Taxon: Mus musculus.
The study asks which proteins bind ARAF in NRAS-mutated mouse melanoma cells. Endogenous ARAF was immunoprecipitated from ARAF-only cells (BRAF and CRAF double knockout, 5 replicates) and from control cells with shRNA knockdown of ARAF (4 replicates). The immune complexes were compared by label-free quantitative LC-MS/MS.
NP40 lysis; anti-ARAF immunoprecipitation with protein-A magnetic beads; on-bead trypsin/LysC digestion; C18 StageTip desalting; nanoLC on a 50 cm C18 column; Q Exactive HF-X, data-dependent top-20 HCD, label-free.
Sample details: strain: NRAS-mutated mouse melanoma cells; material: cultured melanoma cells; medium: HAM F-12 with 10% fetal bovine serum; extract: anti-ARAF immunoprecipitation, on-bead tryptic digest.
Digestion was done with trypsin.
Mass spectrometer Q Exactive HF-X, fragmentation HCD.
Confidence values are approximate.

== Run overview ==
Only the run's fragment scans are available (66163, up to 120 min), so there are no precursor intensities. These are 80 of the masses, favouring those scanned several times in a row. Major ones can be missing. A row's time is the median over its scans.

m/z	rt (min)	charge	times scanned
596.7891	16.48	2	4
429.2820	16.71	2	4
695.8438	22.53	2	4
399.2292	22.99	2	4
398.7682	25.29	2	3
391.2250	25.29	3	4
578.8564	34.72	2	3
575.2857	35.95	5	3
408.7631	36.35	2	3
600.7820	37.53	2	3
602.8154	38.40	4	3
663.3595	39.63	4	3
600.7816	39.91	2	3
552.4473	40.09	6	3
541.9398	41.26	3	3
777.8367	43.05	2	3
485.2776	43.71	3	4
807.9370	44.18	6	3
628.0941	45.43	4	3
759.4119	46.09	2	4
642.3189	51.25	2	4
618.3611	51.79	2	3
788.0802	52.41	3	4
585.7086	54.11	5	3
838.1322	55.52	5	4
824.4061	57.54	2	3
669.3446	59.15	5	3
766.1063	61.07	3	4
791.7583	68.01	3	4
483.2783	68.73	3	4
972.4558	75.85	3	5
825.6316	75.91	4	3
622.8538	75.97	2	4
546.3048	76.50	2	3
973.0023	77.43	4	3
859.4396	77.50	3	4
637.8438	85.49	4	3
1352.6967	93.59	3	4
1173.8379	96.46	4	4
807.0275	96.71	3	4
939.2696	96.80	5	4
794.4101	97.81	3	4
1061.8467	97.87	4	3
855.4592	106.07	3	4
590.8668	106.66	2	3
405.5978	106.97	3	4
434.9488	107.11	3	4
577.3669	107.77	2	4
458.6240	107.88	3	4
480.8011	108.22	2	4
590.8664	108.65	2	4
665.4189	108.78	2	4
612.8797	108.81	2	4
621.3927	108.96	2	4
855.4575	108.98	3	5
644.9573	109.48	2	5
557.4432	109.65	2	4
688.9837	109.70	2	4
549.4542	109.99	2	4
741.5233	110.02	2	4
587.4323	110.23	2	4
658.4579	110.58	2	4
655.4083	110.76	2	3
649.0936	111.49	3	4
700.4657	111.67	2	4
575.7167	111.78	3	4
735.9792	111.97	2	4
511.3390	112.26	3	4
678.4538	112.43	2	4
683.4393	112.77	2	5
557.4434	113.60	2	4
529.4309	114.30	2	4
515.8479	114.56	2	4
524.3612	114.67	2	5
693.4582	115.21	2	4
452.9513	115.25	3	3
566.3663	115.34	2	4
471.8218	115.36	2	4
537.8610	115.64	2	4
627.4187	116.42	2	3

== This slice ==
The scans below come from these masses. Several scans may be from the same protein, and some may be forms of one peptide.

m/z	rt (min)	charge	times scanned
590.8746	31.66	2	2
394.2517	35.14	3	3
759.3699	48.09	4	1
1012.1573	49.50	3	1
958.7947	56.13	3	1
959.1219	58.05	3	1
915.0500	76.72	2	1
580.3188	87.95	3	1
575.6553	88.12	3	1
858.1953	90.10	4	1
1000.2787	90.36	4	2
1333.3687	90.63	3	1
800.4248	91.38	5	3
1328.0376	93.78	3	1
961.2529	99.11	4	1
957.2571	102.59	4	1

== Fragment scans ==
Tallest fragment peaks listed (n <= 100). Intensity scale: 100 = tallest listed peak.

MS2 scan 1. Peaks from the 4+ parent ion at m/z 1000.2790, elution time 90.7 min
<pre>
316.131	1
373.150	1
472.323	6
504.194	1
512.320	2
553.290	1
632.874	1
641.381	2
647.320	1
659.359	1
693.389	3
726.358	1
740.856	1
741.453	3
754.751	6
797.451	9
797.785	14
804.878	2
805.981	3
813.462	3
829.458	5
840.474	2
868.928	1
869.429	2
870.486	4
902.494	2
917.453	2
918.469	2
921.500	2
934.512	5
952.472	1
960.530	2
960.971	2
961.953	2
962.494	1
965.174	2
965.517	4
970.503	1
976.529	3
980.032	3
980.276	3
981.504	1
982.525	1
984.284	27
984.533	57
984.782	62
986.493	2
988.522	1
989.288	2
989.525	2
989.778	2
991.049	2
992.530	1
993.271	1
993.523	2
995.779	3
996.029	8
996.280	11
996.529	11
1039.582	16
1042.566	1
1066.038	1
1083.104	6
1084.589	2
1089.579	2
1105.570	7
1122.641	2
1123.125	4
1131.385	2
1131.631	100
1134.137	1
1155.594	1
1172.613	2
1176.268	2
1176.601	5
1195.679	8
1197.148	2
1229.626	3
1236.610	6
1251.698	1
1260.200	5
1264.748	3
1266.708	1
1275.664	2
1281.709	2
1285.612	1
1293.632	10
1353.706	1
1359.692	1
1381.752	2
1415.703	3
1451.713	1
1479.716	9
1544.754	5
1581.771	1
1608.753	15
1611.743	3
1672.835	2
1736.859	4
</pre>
Peak labels:
472.323  y_4
641.381  y_12²⁺
741.453  y_14²⁺ +SI
870.486  y_16²⁺ +EE
934.512  y_17²⁺ +Q
991.049  y_18²⁺ +I
1039.582  y_19²⁺ +P
693.389  y_19³⁺
1083.104  y_20²⁺ +S
1131.631  y_21²⁺ +P
754.751  y_21³⁺
1195.679  y_22²⁺ +K
797.451  y_22³⁺
1260.200  y_23²⁺ +E
840.474  y_23³⁺
902.494  y_24³⁺ +W
1381.752  y_25²⁺ +G
921.500  y_25³⁺
965.174  y_26³⁺ +M
512.320  b_4
659.359  b_5 +M(+15.99)
829.458  b_7 +GI
976.529  b_8 +F
1105.570  b_9 +E
553.290  b_9²⁺
1236.610  b_10 +M
1293.632  b_11 +G
647.320  b_11²⁺
1479.716  b_12 +W
1608.753  b_13 +E
804.878  b_13²⁺
1736.859  b_14 +K
868.928  b_14²⁺
917.453  b_15²⁺ +P
960.971  b_16²⁺ +S
1066.038  b_18²⁺ +PI
1176.268  b_31³⁺
1264.748  y_12-NH3
632.874  y_12-NH3²⁺
1123.125  y_21-NH3²⁺
1251.698  y_23-NH3²⁺
1172.613  b_10-CH4SO
1544.754  b_13-CH4SO
952.472  b_16-NH3²⁺
1451.713  a_12
984.284  p-CH4SO⁴⁺
995.779  p-H2O⁴⁺
996.029  p-NH3⁴⁺
316.131  int. WE
373.150  int. GWE
504.194  int. EMGW
797.785  y_22³⁺ M+1
869.429  b_14²⁺ M+1
984.533  p-CH4SO⁴⁺ M+1
984.782  p-CH4SO⁴⁺ M+2
996.280  p-NH3⁴⁺ M+1
996.529  p-NH3⁴⁺ M+2
1176.601  b_31³⁺ M+1
Candidate: RELLM(+15.99)GIFEMGWEKPSPIQEESIPIALSGRDILAR 99%
From: Probable ATP-dependent RNA helicase DDX6 (Ddx6, P54823)

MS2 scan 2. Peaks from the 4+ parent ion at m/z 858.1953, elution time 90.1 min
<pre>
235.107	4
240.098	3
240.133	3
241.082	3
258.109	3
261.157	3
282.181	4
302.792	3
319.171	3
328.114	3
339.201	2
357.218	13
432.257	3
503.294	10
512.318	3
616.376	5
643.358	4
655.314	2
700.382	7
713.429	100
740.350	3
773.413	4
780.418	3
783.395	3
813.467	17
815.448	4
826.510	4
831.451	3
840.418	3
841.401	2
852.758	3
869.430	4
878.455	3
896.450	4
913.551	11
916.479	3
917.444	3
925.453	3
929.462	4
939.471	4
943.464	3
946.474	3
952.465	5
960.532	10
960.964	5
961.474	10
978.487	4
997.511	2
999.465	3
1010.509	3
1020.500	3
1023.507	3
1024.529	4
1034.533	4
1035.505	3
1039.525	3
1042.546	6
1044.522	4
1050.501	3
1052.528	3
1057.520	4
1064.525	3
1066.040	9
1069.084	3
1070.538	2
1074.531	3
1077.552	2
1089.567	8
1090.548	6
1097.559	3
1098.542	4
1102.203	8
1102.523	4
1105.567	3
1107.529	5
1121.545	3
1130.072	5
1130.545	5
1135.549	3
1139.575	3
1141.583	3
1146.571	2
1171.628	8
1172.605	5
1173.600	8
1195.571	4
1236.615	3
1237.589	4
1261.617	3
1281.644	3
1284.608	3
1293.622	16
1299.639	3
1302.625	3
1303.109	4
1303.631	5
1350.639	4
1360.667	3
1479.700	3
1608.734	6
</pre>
Relative to scan 1, the neutral mass is about 568.33 Da lighter. Recurring here: scan 1's b_4, b_10, b_11, b_12, b_13, b_15²⁺, b_16²⁺ and b_18²⁺. Shifted by that mass, divided by the ion's charge: that scan's y_12²⁺ to 357.218 (y_7²⁺ here).
Peak labels:
319.171  y_3 +SGR
432.257  y_4 +L
503.294  y_5 +A
616.376  y_6 +I
713.429  y_7 +P
357.218  y_7²⁺
826.510  y_8 +I
913.551  y_9 +S
1171.628  y_11 +EE
1069.084  y_19²⁺
1097.559  y_20²⁺ +G
512.318  b_4
643.358  b_5 +M
700.382  b_6 +G
813.467  b_7 +I
960.532  b_8 +F
1089.567  b_9 +E
1236.615  b_10 +M(+15.99)
1293.622  b_11 +G
1479.700  b_12 +W
740.350  b_12²⁺
1608.734  b_13 +E
917.444  b_15²⁺ +KP
960.964  b_16²⁺ +S
1066.040  b_18²⁺ +PI
1130.072  b_19²⁺ +Q
1302.625  b_22²⁺ +EES
1172.605  b_10-CH4SO
952.465  b_16-NH3²⁺
1057.520  b_18-NH3²⁺
1121.545  b_19-NH3²⁺
1350.639  b_23-NH3²⁺
240.098  int. QE-H2O
258.109  int. QE
261.157  int. IF
282.181  int. PIA
339.201  int. PIQ
Candidate: RELLMGIFEM(+15.99)GWEKPSPIQEESIPIALSGR 99%
From: Probable ATP-dependent RNA helicase DDX6 (Ddx6, P54823)

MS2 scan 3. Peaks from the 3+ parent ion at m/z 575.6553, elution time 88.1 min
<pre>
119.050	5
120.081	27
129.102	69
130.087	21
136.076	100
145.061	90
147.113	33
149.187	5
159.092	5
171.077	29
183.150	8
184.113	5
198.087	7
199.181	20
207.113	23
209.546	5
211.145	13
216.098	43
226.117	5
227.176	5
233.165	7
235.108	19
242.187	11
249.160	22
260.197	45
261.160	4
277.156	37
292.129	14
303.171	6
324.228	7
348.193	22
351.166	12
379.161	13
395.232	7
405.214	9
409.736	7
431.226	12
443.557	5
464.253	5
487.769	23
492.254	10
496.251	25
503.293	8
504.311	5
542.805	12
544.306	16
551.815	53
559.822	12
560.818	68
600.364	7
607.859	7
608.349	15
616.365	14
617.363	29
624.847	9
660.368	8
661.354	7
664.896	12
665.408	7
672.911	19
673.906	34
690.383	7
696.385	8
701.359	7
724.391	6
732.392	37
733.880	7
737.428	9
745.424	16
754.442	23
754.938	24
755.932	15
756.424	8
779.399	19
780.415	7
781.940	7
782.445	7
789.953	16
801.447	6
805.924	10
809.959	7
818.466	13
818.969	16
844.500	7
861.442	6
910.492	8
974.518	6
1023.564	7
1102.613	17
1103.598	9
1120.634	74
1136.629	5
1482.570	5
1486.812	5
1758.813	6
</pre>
Peak labels:
147.113  y_1 +K
260.197  y_2 +L
910.492  y_7
1023.564  y_8 +L
1120.634  y_9 +P
560.818  y_9²⁺
617.363  y_10²⁺ +I
673.906  y_11²⁺ +L
145.061  b_2 +SG
216.098  b_3 +A
379.161  b_4 +Y
492.254  b_5 +L
129.102  y_1-H2O
130.087  y_1-NH3
242.187  y_2-H2O
779.399  y_6-H2O
503.293  y_8-H2O²⁺
1102.613  y_9-H2O
1103.598  y_9-NH3
551.815  y_9-H2O²⁺
608.349  y_10-H2O²⁺
664.896  y_11-H2O²⁺
781.940  y_13-H2O²⁺
782.445  y_13-NH3²⁺
198.087  b_3-H2O
724.391  b_13-H2O²⁺
351.166  a_4
464.253  a_5
183.150  int. IP-CO
199.181  int. LI-CO
207.113  int. AY-CO
211.145  int. IP
227.176  int. LI
235.108  int. AY
249.160  int. YL-CO
277.156  int. YL
292.129  int. GAY
324.228  int. LIP
348.193  int. AYL
405.214  int. GAYL
136.076  imm(Y)
Candidate: SGAYLIPLLERLDLK + an aluminium ion in place of three protons (+23.958 Da) (site open) 90%
From: Probable ATP-dependent RNA helicase DDX6 (Ddx6, P54823)

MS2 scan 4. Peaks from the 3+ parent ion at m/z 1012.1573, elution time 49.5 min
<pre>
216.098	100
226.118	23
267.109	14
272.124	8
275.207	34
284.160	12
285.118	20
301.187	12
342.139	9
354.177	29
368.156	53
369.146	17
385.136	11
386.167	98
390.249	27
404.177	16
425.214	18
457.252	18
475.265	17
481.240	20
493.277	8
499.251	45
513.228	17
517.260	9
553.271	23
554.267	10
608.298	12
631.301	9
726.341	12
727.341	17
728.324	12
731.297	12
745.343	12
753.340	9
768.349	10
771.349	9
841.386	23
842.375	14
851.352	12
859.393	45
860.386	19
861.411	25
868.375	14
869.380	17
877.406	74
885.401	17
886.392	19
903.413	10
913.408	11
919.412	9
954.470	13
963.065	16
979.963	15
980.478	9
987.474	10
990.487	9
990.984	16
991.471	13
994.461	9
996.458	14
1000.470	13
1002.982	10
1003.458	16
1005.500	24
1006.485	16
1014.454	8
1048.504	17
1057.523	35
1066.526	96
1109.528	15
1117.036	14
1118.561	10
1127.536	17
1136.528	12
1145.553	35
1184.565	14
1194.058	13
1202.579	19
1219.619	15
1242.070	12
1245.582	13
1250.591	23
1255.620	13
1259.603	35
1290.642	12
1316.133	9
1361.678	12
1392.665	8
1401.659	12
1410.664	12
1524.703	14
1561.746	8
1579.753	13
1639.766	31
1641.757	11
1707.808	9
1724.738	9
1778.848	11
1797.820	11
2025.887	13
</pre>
Peak labels:
275.207  y_2 +KK
493.277  y_3 +W(+31.99)
608.298  y_4 +D
877.406  y_7 +PGD
1005.500  y_8 +K
1219.619  y_10 +TI
1579.753  y_14
1707.808  y_15 +Q
1778.848  y_16 +A
1066.526  y_19²⁺ +PQQ
1117.036  y_20²⁺ +T
1145.553  y_21²⁺ +G
1202.579  y_22²⁺ +N
1259.603  y_23²⁺ +N
1316.133  y_24²⁺ +I
216.098  b_2 +NT
404.177  b_4 +ST
517.260  b_5 +I
631.301  b_6 +N
745.343  b_7 +N
903.413  b_9 +GT
1000.470  b_10 +P
475.265  y_3-H2O
859.393  y_7-H2O
860.386  y_7-NH3
987.474  y_8-H2O
1561.746  y_14-H2O
1057.523  y_19-H2O²⁺
1194.058  y_22-NH3²⁺
1250.591  y_23-H2O²⁺
1401.659  y_26-NH3²⁺
285.118  b_3-H2O
386.167  b_4-H2O
499.251  b_5-H2O
727.341  b_7-H2O
728.324  b_7-NH3
885.401  b_9-H2O
886.392  b_9-NH3
1524.703  b_15-H2O
1797.820  b_18-H2O
1006.485  p-NH3³⁺
226.118  int. PQ
354.177  int. PQQ
385.136  int. PGDD
425.214  int. PQQA
553.271  int. PQQAQ
731.297  int. PGDDW(+31.99)K
Candidate: NTSTINNGTPQQAQSMAATIKPGDDW(+31.99)KK 90%
From: Probable ATP-dependent RNA helicase DDX6 (Ddx6, P54823)

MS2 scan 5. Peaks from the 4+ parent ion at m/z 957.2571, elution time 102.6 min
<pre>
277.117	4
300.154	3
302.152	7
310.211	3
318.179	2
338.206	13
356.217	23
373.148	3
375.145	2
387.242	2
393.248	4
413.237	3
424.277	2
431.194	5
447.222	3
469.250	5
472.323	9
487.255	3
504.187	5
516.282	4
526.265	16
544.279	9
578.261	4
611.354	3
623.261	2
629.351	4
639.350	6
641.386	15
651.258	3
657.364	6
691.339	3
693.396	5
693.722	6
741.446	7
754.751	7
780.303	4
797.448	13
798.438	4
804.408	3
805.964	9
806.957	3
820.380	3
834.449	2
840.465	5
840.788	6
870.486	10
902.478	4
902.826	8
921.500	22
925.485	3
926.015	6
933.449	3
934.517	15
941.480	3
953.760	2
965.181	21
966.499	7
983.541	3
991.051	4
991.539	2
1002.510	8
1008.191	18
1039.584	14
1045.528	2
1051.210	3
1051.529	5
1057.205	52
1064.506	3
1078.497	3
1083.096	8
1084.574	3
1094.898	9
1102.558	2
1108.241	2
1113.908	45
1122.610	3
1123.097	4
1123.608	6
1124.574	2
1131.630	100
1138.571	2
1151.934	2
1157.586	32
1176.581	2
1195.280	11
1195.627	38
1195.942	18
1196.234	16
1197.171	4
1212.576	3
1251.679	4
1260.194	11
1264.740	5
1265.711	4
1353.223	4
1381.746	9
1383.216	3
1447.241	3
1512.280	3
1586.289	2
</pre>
Against scan 1, the neutral mass is about 172.09 Da lighter. Recurring here: scan 1's y_21³⁺, y_22³⁺, y_23²⁺, y_23³⁺, y_24³⁺, y_25²⁺, y_25³⁺ and y_26³⁺. Shifted by that mass: that scan's b_7 to 657.364 (b_6 here), b_10 to 1064.506 (b_9 here).
Peak labels:
472.323  y_4
641.386  y_12²⁺
741.446  y_14²⁺ +SI
805.964  y_15²⁺ +E
870.486  y_16²⁺ +E
934.517  y_17²⁺ +Q
991.051  y_18²⁺ +I
1039.584  y_19²⁺ +P
693.396  y_19³⁺
1083.096  y_20²⁺ +S
1131.630  y_21²⁺ +P
754.751  y_21³⁺
797.448  y_22³⁺ +K
1260.194  y_23²⁺ +E
840.465  y_23³⁺
1353.223  y_24²⁺ +W
902.478  y_24³⁺
1381.746  y_25²⁺ +G
921.500  y_25³⁺
1447.241  y_26²⁺ +M
965.181  y_26³⁺
1008.191  y_27³⁺ +E
1057.205  y_28³⁺ +F
1094.898  y_29³⁺ +I
1113.908  y_30³⁺ +G
1157.586  y_31³⁺ +M
1195.280  y_32³⁺ +L
356.217  b_3 +ELL
487.255  b_4 +M
544.279  b_5 +G
657.364  b_6 +I
1064.506  b_9 +FEM
1264.740  y_12-NH3
926.015  y_17-NH3²⁺
1122.610  y_21-H2O²⁺
1123.097  y_21-NH3²⁺
1251.679  y_23-NH3²⁺
338.206  b_3-H2O
469.250  b_4-H2O
526.265  b_5-H2O
639.350  b_6-H2O
516.282  a_5
277.117  int. FE
302.152  int. LMG
318.179  int. GIF
373.148  int. GWE
375.145  int. MGW
413.237  int. DILA
447.222  int. GIFE
504.187  int. EMGW
1123.608  y_21-NH3²⁺ M+1
Candidate: ELLMGIFEMGWEKPSPIQEESIPIALSGRDILAR 99%
From: Probable ATP-dependent RNA helicase DDX6 (Ddx6, P54823)

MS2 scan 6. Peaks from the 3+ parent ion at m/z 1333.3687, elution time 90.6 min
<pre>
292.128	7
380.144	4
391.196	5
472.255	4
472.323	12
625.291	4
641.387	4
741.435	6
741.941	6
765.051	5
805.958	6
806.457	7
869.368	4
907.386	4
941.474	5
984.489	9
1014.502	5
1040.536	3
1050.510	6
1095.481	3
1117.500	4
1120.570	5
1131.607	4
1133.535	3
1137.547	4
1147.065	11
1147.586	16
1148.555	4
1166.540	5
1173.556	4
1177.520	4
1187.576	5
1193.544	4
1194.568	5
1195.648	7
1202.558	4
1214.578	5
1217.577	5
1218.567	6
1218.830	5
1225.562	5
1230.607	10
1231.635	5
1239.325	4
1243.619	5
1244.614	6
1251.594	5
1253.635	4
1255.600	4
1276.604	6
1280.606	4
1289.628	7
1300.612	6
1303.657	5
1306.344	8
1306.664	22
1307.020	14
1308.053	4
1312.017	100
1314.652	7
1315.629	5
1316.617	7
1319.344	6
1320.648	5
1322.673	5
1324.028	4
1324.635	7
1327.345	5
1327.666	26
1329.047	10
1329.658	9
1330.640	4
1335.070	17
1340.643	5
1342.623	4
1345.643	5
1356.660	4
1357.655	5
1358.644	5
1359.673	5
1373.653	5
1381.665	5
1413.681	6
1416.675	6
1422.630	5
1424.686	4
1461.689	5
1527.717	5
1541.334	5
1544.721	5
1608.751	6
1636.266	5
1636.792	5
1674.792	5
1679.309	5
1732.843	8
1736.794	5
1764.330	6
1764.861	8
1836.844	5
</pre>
Peak labels:
472.323  y_4
641.387  y_12²⁺
741.435  y_14²⁺ +SI
805.958  y_15²⁺ +E
1131.607  y_21²⁺
1195.648  y_22²⁺ +K
1608.751  b_13
1194.568  b_20²⁺
472.255  b_8-NH3²⁺
1218.567  b_10-H2O
1276.604  b_11-NH3
1461.689  b_12-H2O
1312.017  p-CH4SO³⁺
1327.345  p-H2O³⁺
1327.666  p-NH3³⁺
741.941  y_14²⁺ M+1
806.457  y_15²⁺ M+1
Candidate: RELLMGIFEM(+15.99)GWEKPSPIQEESIPIALSGRDILAR 35% or RELLM(+15.99)GIFEMGWEKPSPIQEESIPIALSGRDILAR 25%
The fragments leave the site open.
From: Probable ATP-dependent RNA helicase DDX6 (Ddx6, P54823), if the peptide is right

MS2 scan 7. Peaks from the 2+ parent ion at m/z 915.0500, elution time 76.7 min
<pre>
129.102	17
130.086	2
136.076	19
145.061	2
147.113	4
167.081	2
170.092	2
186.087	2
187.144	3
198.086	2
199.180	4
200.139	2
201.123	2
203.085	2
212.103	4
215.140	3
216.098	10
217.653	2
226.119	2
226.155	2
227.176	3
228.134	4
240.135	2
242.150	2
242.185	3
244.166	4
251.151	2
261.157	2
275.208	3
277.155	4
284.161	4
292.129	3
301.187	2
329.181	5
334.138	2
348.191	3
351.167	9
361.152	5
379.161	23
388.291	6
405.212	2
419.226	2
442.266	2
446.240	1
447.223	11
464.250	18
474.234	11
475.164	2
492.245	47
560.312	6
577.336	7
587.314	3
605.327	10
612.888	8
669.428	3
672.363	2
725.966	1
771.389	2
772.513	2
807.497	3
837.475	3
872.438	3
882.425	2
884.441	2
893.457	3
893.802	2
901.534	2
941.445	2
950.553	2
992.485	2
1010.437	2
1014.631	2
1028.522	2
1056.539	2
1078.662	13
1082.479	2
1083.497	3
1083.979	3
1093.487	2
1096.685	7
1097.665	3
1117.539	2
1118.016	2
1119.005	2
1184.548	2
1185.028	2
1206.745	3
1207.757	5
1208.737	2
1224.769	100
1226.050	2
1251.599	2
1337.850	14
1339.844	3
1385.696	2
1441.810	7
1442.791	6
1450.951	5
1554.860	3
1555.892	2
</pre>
Against scan 3, the neutral mass is about 104.14 Da heavier. The peaks in common include scan 3's b_2, b_3, b_4, b_5 and y_1. Moved by the same mass, divided by the ion's charge: scan 3's y_7 to 1014.631 (y_8 here), y_9 to 1224.769 (y_10 here), y_9²⁺ to 612.888 (y_10²⁺ here), y_10²⁺ to 669.428 (y_11²⁺ here), y_11²⁺ to 725.966 (y_12²⁺ here).
Peak labels:
147.113  y_1 +K
275.208  y_2 +K
388.291  y_3 +L
772.513  y_6 +RLD
901.534  y_7 +E
1014.631  y_8 +L
1224.769  y_10 +PL
612.888  y_10²⁺
1337.850  y_11 +I
669.428  y_11²⁺
1450.951  y_12 +L
725.966  y_12²⁺
807.497  y_13²⁺ +Y
145.061  b_2 +SG
216.098  b_3 +A
379.161  b_4 +Y
492.245  b_5 +L
605.327  b_6 +I
1441.810  b_13
129.102  y_1-H2O
130.086  y_1-NH3
1206.745  y_10-H2O
198.086  b_3-H2O
361.152  b_4-H2O
474.234  b_5-H2O
587.314  b_6-H2O
351.167  a_4
464.250  a_5
577.336  a_6
199.180  int. LI-CO
227.176  int. LI
242.185  int. LK
277.155  int. YL
292.129  int. GAY
348.191  int. AYL
405.212  int. GAYL
136.076  imm(Y)
1207.757  y_10-H2O M+1
Candidate: SGAYLIPLLERLDLKK 99%
From: Probable ATP-dependent RNA helicase DDX6 (Ddx6, P54823)

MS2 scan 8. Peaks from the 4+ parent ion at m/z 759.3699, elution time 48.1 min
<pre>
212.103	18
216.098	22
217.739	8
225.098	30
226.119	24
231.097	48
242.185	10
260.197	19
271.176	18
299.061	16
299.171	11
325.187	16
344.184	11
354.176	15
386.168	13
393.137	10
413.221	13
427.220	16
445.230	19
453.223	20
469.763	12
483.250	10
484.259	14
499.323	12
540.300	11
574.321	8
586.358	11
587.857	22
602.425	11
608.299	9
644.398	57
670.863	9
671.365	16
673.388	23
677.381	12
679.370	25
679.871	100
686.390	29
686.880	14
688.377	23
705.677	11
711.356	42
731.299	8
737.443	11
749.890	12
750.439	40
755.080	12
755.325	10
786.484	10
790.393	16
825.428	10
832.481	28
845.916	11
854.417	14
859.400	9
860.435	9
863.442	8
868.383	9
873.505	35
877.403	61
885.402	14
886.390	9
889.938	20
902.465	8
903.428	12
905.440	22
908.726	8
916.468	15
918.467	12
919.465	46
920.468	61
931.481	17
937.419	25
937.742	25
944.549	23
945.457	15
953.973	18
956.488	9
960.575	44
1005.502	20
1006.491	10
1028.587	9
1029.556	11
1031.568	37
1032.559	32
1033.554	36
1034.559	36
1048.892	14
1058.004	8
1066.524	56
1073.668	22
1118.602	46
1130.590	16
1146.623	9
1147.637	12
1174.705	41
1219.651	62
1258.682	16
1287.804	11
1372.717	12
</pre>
Peak labels:
608.299  y_4
877.403  y_7 +PGD
1005.502  y_8 +K
1118.602  y_9 +I
1219.651  y_10 +T
790.393  y_14²⁺
854.417  y_15²⁺ +Q
889.938  y_16²⁺ +A
953.973  y_17²⁺ +Q
1066.524  y_19²⁺ +PQ
711.356  y_19³⁺
216.098  b_2 +NT
903.428  b_9
859.400  y_7-H2O
845.916  y_15-NH3²⁺
945.457  y_17-NH3²⁺
1058.004  y_19-NH3²⁺
386.168  b_4-H2O
885.402  b_9-H2O
886.390  b_9-NH3
354.176  int. PQQ
731.299  int. PGDDW(+31.99)K
Candidate: NTSTINNGTPQQAQSMAATIKPGDDW(+31.99)KK 35%
From: Probable ATP-dependent RNA helicase DDX6 (Ddx6, P54823), if the peptide is right

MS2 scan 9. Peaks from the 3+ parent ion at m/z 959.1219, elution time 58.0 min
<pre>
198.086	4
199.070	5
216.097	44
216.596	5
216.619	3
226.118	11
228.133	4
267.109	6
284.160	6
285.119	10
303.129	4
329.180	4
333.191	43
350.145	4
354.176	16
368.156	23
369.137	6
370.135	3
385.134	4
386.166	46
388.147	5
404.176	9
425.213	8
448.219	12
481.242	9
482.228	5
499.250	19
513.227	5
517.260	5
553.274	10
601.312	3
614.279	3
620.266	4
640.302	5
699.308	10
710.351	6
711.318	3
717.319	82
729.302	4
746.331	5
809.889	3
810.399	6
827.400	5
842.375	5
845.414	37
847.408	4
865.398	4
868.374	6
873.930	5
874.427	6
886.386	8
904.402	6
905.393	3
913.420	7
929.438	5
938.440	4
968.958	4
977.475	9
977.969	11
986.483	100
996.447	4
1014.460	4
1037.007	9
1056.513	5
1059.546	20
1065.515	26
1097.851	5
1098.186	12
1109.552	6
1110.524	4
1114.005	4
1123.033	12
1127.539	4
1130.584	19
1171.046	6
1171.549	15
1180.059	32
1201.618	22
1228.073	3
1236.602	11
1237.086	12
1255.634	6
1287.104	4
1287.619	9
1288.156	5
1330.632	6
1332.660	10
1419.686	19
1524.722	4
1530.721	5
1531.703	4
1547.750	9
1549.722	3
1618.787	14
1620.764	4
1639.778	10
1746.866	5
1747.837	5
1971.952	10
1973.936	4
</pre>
Against scan 4, the neutral mass is about 159.11 Da lighter. Shared peaks include scan 4's b_2, b_4 and b_5. Shifted by that mass, divided by the ion's charge: scan 4's y_22²⁺ to 1123.033 (y_21²⁺ here), y_23²⁺ to 1180.059 (y_22²⁺ here), y_24²⁺ to 1236.602 (y_23²⁺ here).
Peak labels:
333.191  y_2 +WK
448.219  y_3 +D
620.266  y_5 +GD
717.319  y_6 +P
845.414  y_7 +K
1059.546  y_9 +TI
1130.584  y_10 +A
1201.618  y_11 +A
601.312  y_11²⁺
1332.660  y_12 +M
1419.686  y_13 +S
710.351  y_13²⁺
1547.750  y_14 +Q
1618.787  y_15 +A
809.889  y_15²⁺
873.930  y_16²⁺ +Q
1971.952  y_18 +PQ
986.483  y_18²⁺
1037.007  y_19²⁺ +T
1065.515  y_20²⁺ +G
1123.033  y_21²⁺ +N(+0.98)
1180.059  y_22²⁺ +N
1236.602  y_23²⁺ +I
1330.632  y_25²⁺ +ST
216.097  b_2 +NT
303.129  b_3 +S
404.176  b_4 +T
517.260  b_5 +I
746.331  b_7 +NN(+0.98)
904.402  b_9 +GT
699.308  y_6-H2O
827.400  y_7-H2O
1530.721  y_14-NH3
929.438  y_17-NH3²⁺
977.475  y_18-H2O²⁺
977.969  y_18-NH3²⁺
1056.513  y_20-H2O²⁺
1171.046  y_22-H2O²⁺
1228.073  y_23-NH3²⁺
198.086  b_2-H2O
199.070  b_2-NH3
285.119  b_3-H2O
386.166  b_4-H2O
499.250  b_5-H2O
614.279  b_6-NH3
729.302  b_7-NH3
886.386  b_9-H2O
226.118  int. PQ
228.133  int. IN
329.180  int. TIN
354.176  int. PQQ
385.134  int. PGDD
388.147  int. NN(+0.98)GT
425.213  int. PQQA
553.274  int. PQQAQ
640.302  int. PQQAQS
874.427  y_16²⁺ M+1
1171.549  y_22-H2O²⁺ M+1
Candidate: NTSTINN(+0.98)GTPQQAQSMAATIKPGDDWK 99%
From: Probable ATP-dependent RNA helicase DDX6 (Ddx6, P54823)

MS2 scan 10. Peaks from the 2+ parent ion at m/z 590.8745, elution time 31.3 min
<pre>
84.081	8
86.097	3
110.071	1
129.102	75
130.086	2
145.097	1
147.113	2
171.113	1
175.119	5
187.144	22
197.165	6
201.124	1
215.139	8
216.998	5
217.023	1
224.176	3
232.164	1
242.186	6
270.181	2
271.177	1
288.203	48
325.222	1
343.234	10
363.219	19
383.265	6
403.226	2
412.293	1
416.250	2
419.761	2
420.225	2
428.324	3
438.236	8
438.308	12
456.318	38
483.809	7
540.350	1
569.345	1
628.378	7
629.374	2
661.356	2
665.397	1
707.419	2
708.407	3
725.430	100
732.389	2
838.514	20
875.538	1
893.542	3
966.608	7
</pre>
Peak labels:
175.119  y_1 +R
288.203  y_2 +L
403.226  y_3 +D
628.378  y_5 +PK
725.430  y_6 +P
363.219  y_6²⁺
838.514  y_7 +L
419.761  y_7²⁺
966.608  y_8 +K
483.809  y_8²⁺
540.350  y_9²⁺ +L
215.139  b_2 +TL
343.234  b_3 +K
456.318  b_4 +L
893.542  b_8
271.177  y_2-NH3
707.419  y_6-H2O
708.407  y_6-NH3
325.222  b_3-H2O
438.308  b_4-H2O
875.538  b_8-H2O
187.144  a_2
428.324  a_4
242.186  int. LK
438.236  int. PPKD
84.081  imm(K-NH3)
86.097  imm(L/I)
Candidate: TLKLPPKDLR 99%
From: Probable ATP-dependent RNA helicase DDX6 (Ddx6, P54823)

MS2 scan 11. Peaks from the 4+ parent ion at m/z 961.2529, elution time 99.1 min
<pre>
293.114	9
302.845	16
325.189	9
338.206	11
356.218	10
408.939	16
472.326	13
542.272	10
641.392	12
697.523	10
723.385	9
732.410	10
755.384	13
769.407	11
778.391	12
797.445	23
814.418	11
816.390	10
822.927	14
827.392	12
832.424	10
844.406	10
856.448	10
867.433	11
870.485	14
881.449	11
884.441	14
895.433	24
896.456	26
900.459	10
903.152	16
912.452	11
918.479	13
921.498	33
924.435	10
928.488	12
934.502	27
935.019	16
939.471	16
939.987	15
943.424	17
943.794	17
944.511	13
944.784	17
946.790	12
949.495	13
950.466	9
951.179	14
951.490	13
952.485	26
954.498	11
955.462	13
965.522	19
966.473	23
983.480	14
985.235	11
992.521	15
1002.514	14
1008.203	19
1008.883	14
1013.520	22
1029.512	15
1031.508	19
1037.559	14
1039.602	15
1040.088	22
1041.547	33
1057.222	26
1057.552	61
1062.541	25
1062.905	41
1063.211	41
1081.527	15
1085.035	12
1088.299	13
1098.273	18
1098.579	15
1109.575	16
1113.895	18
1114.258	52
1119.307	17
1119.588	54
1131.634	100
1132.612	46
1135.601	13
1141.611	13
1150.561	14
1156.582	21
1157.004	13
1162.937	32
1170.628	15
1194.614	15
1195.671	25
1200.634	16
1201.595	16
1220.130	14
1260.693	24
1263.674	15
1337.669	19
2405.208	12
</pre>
Relative to scan 5, the neutral mass is about 15.98 Da heavier. The peaks in common include that scan's y_16²⁺, y_17²⁺, y_19²⁺, y_21²⁺, y_22³⁺, y_25³⁺, y_27³⁺ and y_28³⁺. Shifted by that mass, divided by the ion's charge: that scan's y_31³⁺ to 1162.937, y_32³⁺ to 1200.634.
Peak labels:
472.326  y_4
641.392  y_12²⁺
870.485  y_16²⁺
934.502  y_17²⁺ +Q
1039.602  y_19²⁺ +PI
1131.634  y_21²⁺ +PS
1195.671  y_22²⁺ +K
797.445  y_22³⁺
921.498  y_25³⁺ +GWE
1008.203  y_27³⁺ +EM
1057.222  y_28³⁺ +F
1162.937  y_31³⁺ +M(+15.99)GI
1200.634  y_32³⁺ +L
356.218  b_3 +ELL
338.206  b_3-H2O
542.272  b_5-H2O
1057.552  y_28³⁺ M+1
Candidate: ELLM(+15.99)GIFEMGWEKPSPIQEESIPIALSGRDILAR 70% or ELLMGIFEM(+15.99)GWEKPSPIQEESIPIALSGRDILAR 20%
The fragments leave the site open.
From: Probable ATP-dependent RNA helicase DDX6 (Ddx6, P54823)

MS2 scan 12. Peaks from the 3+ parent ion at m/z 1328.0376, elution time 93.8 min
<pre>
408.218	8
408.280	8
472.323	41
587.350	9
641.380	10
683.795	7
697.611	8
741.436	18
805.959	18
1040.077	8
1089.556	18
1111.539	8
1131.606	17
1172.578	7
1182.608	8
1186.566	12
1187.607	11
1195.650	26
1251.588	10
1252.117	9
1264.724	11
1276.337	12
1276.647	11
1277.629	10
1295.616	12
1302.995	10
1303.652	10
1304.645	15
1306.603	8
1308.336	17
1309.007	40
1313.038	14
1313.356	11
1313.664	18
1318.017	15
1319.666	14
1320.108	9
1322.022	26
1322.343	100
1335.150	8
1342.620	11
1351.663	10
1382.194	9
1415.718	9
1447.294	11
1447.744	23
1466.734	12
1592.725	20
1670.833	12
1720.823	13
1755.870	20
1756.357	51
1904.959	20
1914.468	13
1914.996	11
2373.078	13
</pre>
Against scan 1, this peptide measures about 16.00 Da lighter. Shared peaks include scan 1's y_4, y_12²⁺, y_14²⁺ and y_21²⁺. Moved by the same mass: scan 1's b_9 to 1089.556, b_11 to 1277.629, b_13 to 1592.725.
Peak labels:
472.323  y_4
587.350  y_5 +D
641.380  y_12²⁺
741.436  y_14²⁺ +SI
805.959  y_15²⁺ +E
1131.606  y_21²⁺
1195.650  y_22²⁺ +K
1447.294  y_26²⁺
1089.556  b_9
1277.629  b_11 +MG
1592.725  b_13 +WE
1720.823  b_14 +K
1904.959  b_16 +PS
1186.566  b_20²⁺
1755.870  b_31²⁺
1264.724  y_12-NH3
1447.744  b_25-NH3²⁺
1322.022  p-H2O³⁺
1322.343  p-NH3³⁺
1756.357  b_31²⁺ M+1
Candidate: RELLMGIFEMGWEKPSPIQEESIPIALSGRDILAR 90%
From: Probable ATP-dependent RNA helicase DDX6 (Ddx6, P54823)

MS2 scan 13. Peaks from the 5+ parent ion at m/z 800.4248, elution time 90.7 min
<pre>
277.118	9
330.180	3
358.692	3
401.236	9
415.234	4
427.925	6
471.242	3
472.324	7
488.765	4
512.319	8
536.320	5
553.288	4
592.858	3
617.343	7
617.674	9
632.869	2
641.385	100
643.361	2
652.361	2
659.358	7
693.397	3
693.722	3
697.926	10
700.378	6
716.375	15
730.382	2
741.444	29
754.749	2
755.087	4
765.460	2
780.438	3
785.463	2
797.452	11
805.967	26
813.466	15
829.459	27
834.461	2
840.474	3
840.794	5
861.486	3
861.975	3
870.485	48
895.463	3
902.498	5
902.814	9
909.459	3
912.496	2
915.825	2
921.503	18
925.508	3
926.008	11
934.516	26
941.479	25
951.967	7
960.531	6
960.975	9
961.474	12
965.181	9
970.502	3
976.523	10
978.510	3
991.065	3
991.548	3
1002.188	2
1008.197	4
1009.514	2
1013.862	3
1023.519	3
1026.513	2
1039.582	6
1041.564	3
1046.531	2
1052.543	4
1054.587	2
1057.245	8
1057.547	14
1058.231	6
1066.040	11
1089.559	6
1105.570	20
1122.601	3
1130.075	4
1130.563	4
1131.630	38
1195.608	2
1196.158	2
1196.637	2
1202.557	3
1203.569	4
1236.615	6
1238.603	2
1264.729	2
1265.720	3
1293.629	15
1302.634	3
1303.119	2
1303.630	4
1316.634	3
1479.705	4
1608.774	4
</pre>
Same neutral mass as scan 1, at another charge and at about the same time. Recurring here: that scan's y_19³⁺, y_21²⁺, y_21³⁺, y_22³⁺, y_23³⁺, y_24³⁺, y_25³⁺ and y_26³⁺.
Peak labels:
472.324  y_4
536.320  y_10²⁺
592.858  y_11²⁺ +I
641.385  y_12²⁺ +P
427.925  y_12³⁺
697.926  y_13²⁺ +I
741.444  y_14²⁺ +S
805.967  y_15²⁺ +E
870.485  y_16²⁺ +E
934.516  y_17²⁺ +Q
991.065  y_18²⁺ +I
1039.582  y_19²⁺ +P
693.397  y_19³⁺
1131.630  y_21²⁺ +PS
754.749  y_21³⁺
797.452  y_22³⁺ +K
840.474  y_23³⁺ +E
902.498  y_24³⁺ +W
921.503  y_25³⁺ +G
965.181  y_26³⁺ +M
1008.197  y_27³⁺ +E
512.319  b_4
659.358  b_5 +M(+15.99)
330.180  b_5²⁺
716.375  b_6 +G
358.692  b_6²⁺
829.459  b_7 +I
415.234  b_7²⁺
976.523  b_8 +F
488.765  b_8²⁺
1105.570  b_9 +E
553.288  b_9²⁺
1236.615  b_10 +M
1293.629  b_11 +G
1479.705  b_12 +W
1608.774  b_13 +E
960.975  b_16²⁺ +KPS
1009.514  b_17²⁺ +P
1066.040  b_18²⁺ +I
1130.075  b_19²⁺ +Q
1302.634  b_22²⁺ +EES
1054.587  y_10-NH3
1264.729  y_12-NH3
632.869  y_12-NH3²⁺
861.486  y_16-H2O²⁺
861.975  y_16-NH3²⁺
925.508  y_17-H2O²⁺
926.008  y_17-NH3²⁺
765.460  b_7-CH4SO
951.967  b_16-H2O²⁺
277.118  int. FE
755.087  y_21³⁺ M+1
961.474  b_16²⁺ M+1
Candidate: RELLM(+15.99)GIFEMGWEKPSPIQEESIPIALSGRDILAR 99%
From: Probable ATP-dependent RNA helicase DDX6 (Ddx6, P54823)

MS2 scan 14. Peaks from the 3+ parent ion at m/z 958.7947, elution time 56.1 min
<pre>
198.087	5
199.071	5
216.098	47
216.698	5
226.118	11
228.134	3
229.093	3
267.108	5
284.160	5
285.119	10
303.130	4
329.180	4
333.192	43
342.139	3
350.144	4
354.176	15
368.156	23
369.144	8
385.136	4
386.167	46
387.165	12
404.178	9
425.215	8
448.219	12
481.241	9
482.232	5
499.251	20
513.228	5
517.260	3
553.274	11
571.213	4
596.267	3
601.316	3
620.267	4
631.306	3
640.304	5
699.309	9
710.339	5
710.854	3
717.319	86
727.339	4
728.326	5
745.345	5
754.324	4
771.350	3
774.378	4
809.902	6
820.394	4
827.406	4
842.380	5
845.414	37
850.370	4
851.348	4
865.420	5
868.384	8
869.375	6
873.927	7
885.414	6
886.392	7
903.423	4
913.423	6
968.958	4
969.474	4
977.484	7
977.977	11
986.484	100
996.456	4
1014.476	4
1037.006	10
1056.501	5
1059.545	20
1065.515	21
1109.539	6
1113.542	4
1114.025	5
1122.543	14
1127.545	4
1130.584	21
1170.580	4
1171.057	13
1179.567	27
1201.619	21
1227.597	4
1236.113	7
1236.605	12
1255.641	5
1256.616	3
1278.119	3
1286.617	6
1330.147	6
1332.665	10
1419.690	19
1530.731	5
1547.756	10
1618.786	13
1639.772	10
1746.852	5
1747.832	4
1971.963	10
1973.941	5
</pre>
Relative to scan 9, this peptide measures about 0.98 Da lighter. Shared peaks include scan 9's y_14, y_15, y_15²⁺, y_16²⁺, y_18, y_18²⁺, y_19²⁺ and y_20²⁺. Shifted by that mass, divided by the ion's charge: that scan's b_7 to 745.345, b_9 to 903.423, y_21²⁺ to 1122.543, y_22²⁺ to 1179.567, y_23²⁺ to 1236.113.
Peak labels:
333.192  y_2 +WK
448.219  y_3 +D
620.267  y_5 +GD
717.319  y_6 +P
845.414  y_7 +K
1059.545  y_9 +TI
1130.584  y_10 +A
1201.619  y_11 +A
601.316  y_11²⁺
1332.665  y_12 +M
1419.690  y_13 +S
1547.756  y_14 +Q
774.378  y_14²⁺
1618.786  y_15 +A
809.902  y_15²⁺
1746.852  y_16 +Q
873.927  y_16²⁺
1971.963  y_18 +PQ
986.484  y_18²⁺
1037.006  y_19²⁺ +T
1065.515  y_20²⁺ +G
1122.543  y_21²⁺ +N
1179.567  y_22²⁺ +N
1236.113  y_23²⁺ +I
1286.617  y_24²⁺ +T
1330.147  y_25²⁺ +S
216.098  b_2 +NT
303.130  b_3 +S
404.178  b_4 +T
517.260  b_5 +I
631.306  b_6 +N
745.345  b_7 +N
903.423  b_9 +GT
699.309  y_6-H2O
827.406  y_7-H2O
1113.542  y_10-NH3
1530.731  y_14-NH3
865.420  y_16-NH3²⁺
977.484  y_18-H2O²⁺
977.977  y_18-NH3²⁺
1056.501  y_20-H2O²⁺
1114.025  y_21-NH3²⁺
1171.057  y_22-NH3²⁺
1227.597  y_23-NH3²⁺
1278.119  y_24-NH3²⁺
198.087  b_2-H2O
199.071  b_2-NH3
285.119  b_3-H2O
386.167  b_4-H2O
499.251  b_5-H2O
727.339  b_7-H2O
728.326  b_7-NH3
885.414  b_9-H2O
886.392  b_9-NH3
226.118  int. PQ
228.134  int. IN
229.093  int. NN
329.180  int. TIN
354.176  int. PQQ
385.136  int. PGDD
387.165  int. NNGT
425.215  int. PQQA
553.274  int. PQQAQ
571.213  int. PGDDW
640.304  int. PQQAQS
1236.605  y_23²⁺ M+1
Candidate: NTSTINNGTPQQAQSMAATIKPGDDWK 99%
From: Probable ATP-dependent RNA helicase DDX6 (Ddx6, P54823)

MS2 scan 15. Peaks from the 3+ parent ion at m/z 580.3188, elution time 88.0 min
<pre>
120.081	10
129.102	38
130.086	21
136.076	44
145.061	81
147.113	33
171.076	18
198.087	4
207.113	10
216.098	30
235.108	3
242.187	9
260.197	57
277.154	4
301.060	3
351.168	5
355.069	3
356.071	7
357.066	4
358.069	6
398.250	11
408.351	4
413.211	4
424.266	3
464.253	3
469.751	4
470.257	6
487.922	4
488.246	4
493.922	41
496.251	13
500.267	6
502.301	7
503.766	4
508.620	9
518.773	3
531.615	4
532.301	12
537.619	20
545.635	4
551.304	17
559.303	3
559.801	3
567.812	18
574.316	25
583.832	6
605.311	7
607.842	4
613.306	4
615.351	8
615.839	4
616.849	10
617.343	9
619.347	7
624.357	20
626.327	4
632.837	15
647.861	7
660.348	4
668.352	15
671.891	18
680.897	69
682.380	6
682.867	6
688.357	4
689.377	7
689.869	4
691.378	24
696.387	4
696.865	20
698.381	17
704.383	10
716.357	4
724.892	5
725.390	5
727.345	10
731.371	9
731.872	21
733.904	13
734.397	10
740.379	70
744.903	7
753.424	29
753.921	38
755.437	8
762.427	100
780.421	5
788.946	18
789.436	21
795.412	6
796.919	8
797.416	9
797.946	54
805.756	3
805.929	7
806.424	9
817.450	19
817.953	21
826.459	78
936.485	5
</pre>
Compared with scan 3, this peptide measures about 13.99 Da heavier. Shared peaks include scan 3's b_2, b_3, y_1 and y_2. Moved by the same mass, divided by the ion's charge: that scan's y_9²⁺ to 567.812, y_10²⁺ to 624.357, y_11²⁺ to 680.897.
Peak labels:
147.113  y_1 +K
260.197  y_2 +L
567.812  y_9²⁺
624.357  y_10²⁺ +I
680.897  y_11²⁺ +L
762.427  y_12²⁺ +Y
508.620  y_12³⁺
797.946  y_13²⁺ +A
532.301  y_13³⁺
826.459  y_14²⁺ +G
551.304  y_14³⁺
145.061  b_2 +SG
216.098  b_3 +A
626.327  b_11²⁺
682.867  b_12²⁺ +L
740.379  b_13²⁺ +D
796.919  b_14²⁺ +L
129.102  y_1-H2O
130.086  y_1-NH3
242.187  y_2-H2O
559.303  y_9-NH3²⁺
615.351  y_10-H2O²⁺
615.839  y_10-NH3²⁺
671.891  y_11-H2O²⁺
753.424  y_12-H2O²⁺
753.921  y_12-NH3²⁺
788.946  y_13-H2O²⁺
789.436  y_13-NH3²⁺
817.450  y_14-H2O²⁺
817.953  y_14-NH3²⁺
198.087  b_3-H2O
731.371  b_13-H2O²⁺
731.872  b_13-NH3²⁺
574.316  p-H2O³⁺
207.113  int. AY-CO
235.108  int. AY
277.154  int. YL
136.076  imm(Y)
559.801  y_9-NH3²⁺ M+1
797.416  b_14²⁺ M+1
Candidate: SGAYLIPLLERLDLK with a calcium ion in place of two protons (+37.947 Da); the site is not settled 90%
From: Probable ATP-dependent RNA helicase DDX6 (Ddx6, P54823)

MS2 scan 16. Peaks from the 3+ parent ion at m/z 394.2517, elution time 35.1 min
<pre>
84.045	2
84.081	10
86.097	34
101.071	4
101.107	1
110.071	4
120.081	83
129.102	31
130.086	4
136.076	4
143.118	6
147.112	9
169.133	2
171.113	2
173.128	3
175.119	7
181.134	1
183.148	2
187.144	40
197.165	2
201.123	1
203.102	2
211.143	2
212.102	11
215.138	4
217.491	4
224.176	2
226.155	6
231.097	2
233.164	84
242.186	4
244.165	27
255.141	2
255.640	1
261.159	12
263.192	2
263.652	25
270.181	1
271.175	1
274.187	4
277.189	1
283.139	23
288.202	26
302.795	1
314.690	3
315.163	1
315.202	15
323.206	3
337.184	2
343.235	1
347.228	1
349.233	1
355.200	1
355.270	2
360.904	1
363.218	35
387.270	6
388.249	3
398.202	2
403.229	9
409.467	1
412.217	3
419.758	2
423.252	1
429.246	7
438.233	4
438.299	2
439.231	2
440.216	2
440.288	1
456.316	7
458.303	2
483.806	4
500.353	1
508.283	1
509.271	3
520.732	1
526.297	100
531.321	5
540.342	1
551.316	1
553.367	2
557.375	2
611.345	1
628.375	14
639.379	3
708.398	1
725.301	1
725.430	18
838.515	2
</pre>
The same neutral mass as scan 10, in a different charge state, but 4 min later. The peaks in common include scan 10's y_3, y_5, y_6, y_6²⁺, y_7, y_7²⁺, y_8²⁺ and y_9²⁺.
Peak labels:
175.119  y_1 +R
288.202  y_2 +L
403.229  y_3 +D
531.321  y_4 +K
628.375  y_5 +P
314.690  y_5²⁺
725.430  y_6 +P
363.218  y_6²⁺
838.515  y_7 +L
419.758  y_7²⁺
483.806  y_8²⁺ +K
540.342  y_9²⁺ +L
215.138  b_2 +TL
343.235  b_3 +K
456.316  b_4 +L
553.367  b_5 +P
277.189  b_5²⁺
271.175  y_2-NH3
611.345  y_5-NH3
708.398  y_6-NH3
187.144  a_2
388.249  p-H2O³⁺
323.206  int. PPK
355.270  int. LKL
438.233  int. PPKD
551.316  int. PPKDL
84.081  imm(K-NH3)
86.097  imm(L/I)
101.107  imm(K)
Candidate: TLKLPPKDLR 99%
From: Probable ATP-dependent RNA helicase DDX6 (Ddx6, P54823)
Probably mixed in: FLPNAPK, charge 2, m/z 393.73; its peaks: y_1 147.112, y_2 244.165, b_2 261.159, y_3 315.202, y_4 429.246, y_5 526.297, y_6 639.379

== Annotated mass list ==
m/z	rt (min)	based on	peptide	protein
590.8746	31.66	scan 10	TLKLPPKDLR	Ddx6
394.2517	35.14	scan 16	TLKLPPKDLR	Ddx6
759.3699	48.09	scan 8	NTSTINNGTPQQAQSMAATIKPGDDW(+31.99)KK (only a guess)	Ddx6, if the peptide is right
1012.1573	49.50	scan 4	NTSTINNGTPQQAQSMAATIKPGDDW(+31.99)KK	Ddx6
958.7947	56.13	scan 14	NTSTINNGTPQQAQSMAATIKPGDDWK	Ddx6
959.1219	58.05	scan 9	NTSTINN(+0.98)GTPQQAQSMAATIKPGDDWK	Ddx6
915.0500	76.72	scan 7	SGAYLIPLLERLDLKK	Ddx6
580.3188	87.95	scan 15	SGAYLIPLLERLDLK + a calcium ion in place of two protons (+37.947 Da) (site open)	Ddx6
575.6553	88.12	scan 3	SGAYLIPLLERLDLK with an aluminium ion in place of three protons (+23.958 Da); the site is not settled	Ddx6
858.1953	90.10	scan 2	RELLMGIFEM(+15.99)GWEKPSPIQEESIPIALSGR	Ddx6
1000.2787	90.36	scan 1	RELLM(+15.99)GIFEMGWEKPSPIQEESIPIALSGRDILAR	Ddx6
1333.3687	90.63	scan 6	RELLMGIFEM(+15.99)GWEKPSPIQEESIPIALSGRDILAR (only a guess)	Ddx6, if the peptide is right
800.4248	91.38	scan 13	RELLM(+15.99)GIFEMGWEKPSPIQEESIPIALSGRDILAR	Ddx6
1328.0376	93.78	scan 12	RELLMGIFEMGWEKPSPIQEESIPIALSGRDILAR	Ddx6
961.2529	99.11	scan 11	ELLM(+15.99)GIFEMGWEKPSPIQEESIPIALSGRDILAR (site uncertain)	Ddx6
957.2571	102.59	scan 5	ELLMGIFEMGWEKPSPIQEESIPIALSGRDILAR	Ddx6

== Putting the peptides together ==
- Scans 1, 2, 3, 4, 5, 7, 9, 10, 11, 12, 13, 14, 15 and 16: 8 peptides of Probable ATP-dependent RNA helicase DDX6 (Ddx6, P54823). These scans cover residues 47-84, 105-139 and 147-162 of its 483 residues. Scans 6 and 8 may belong here too.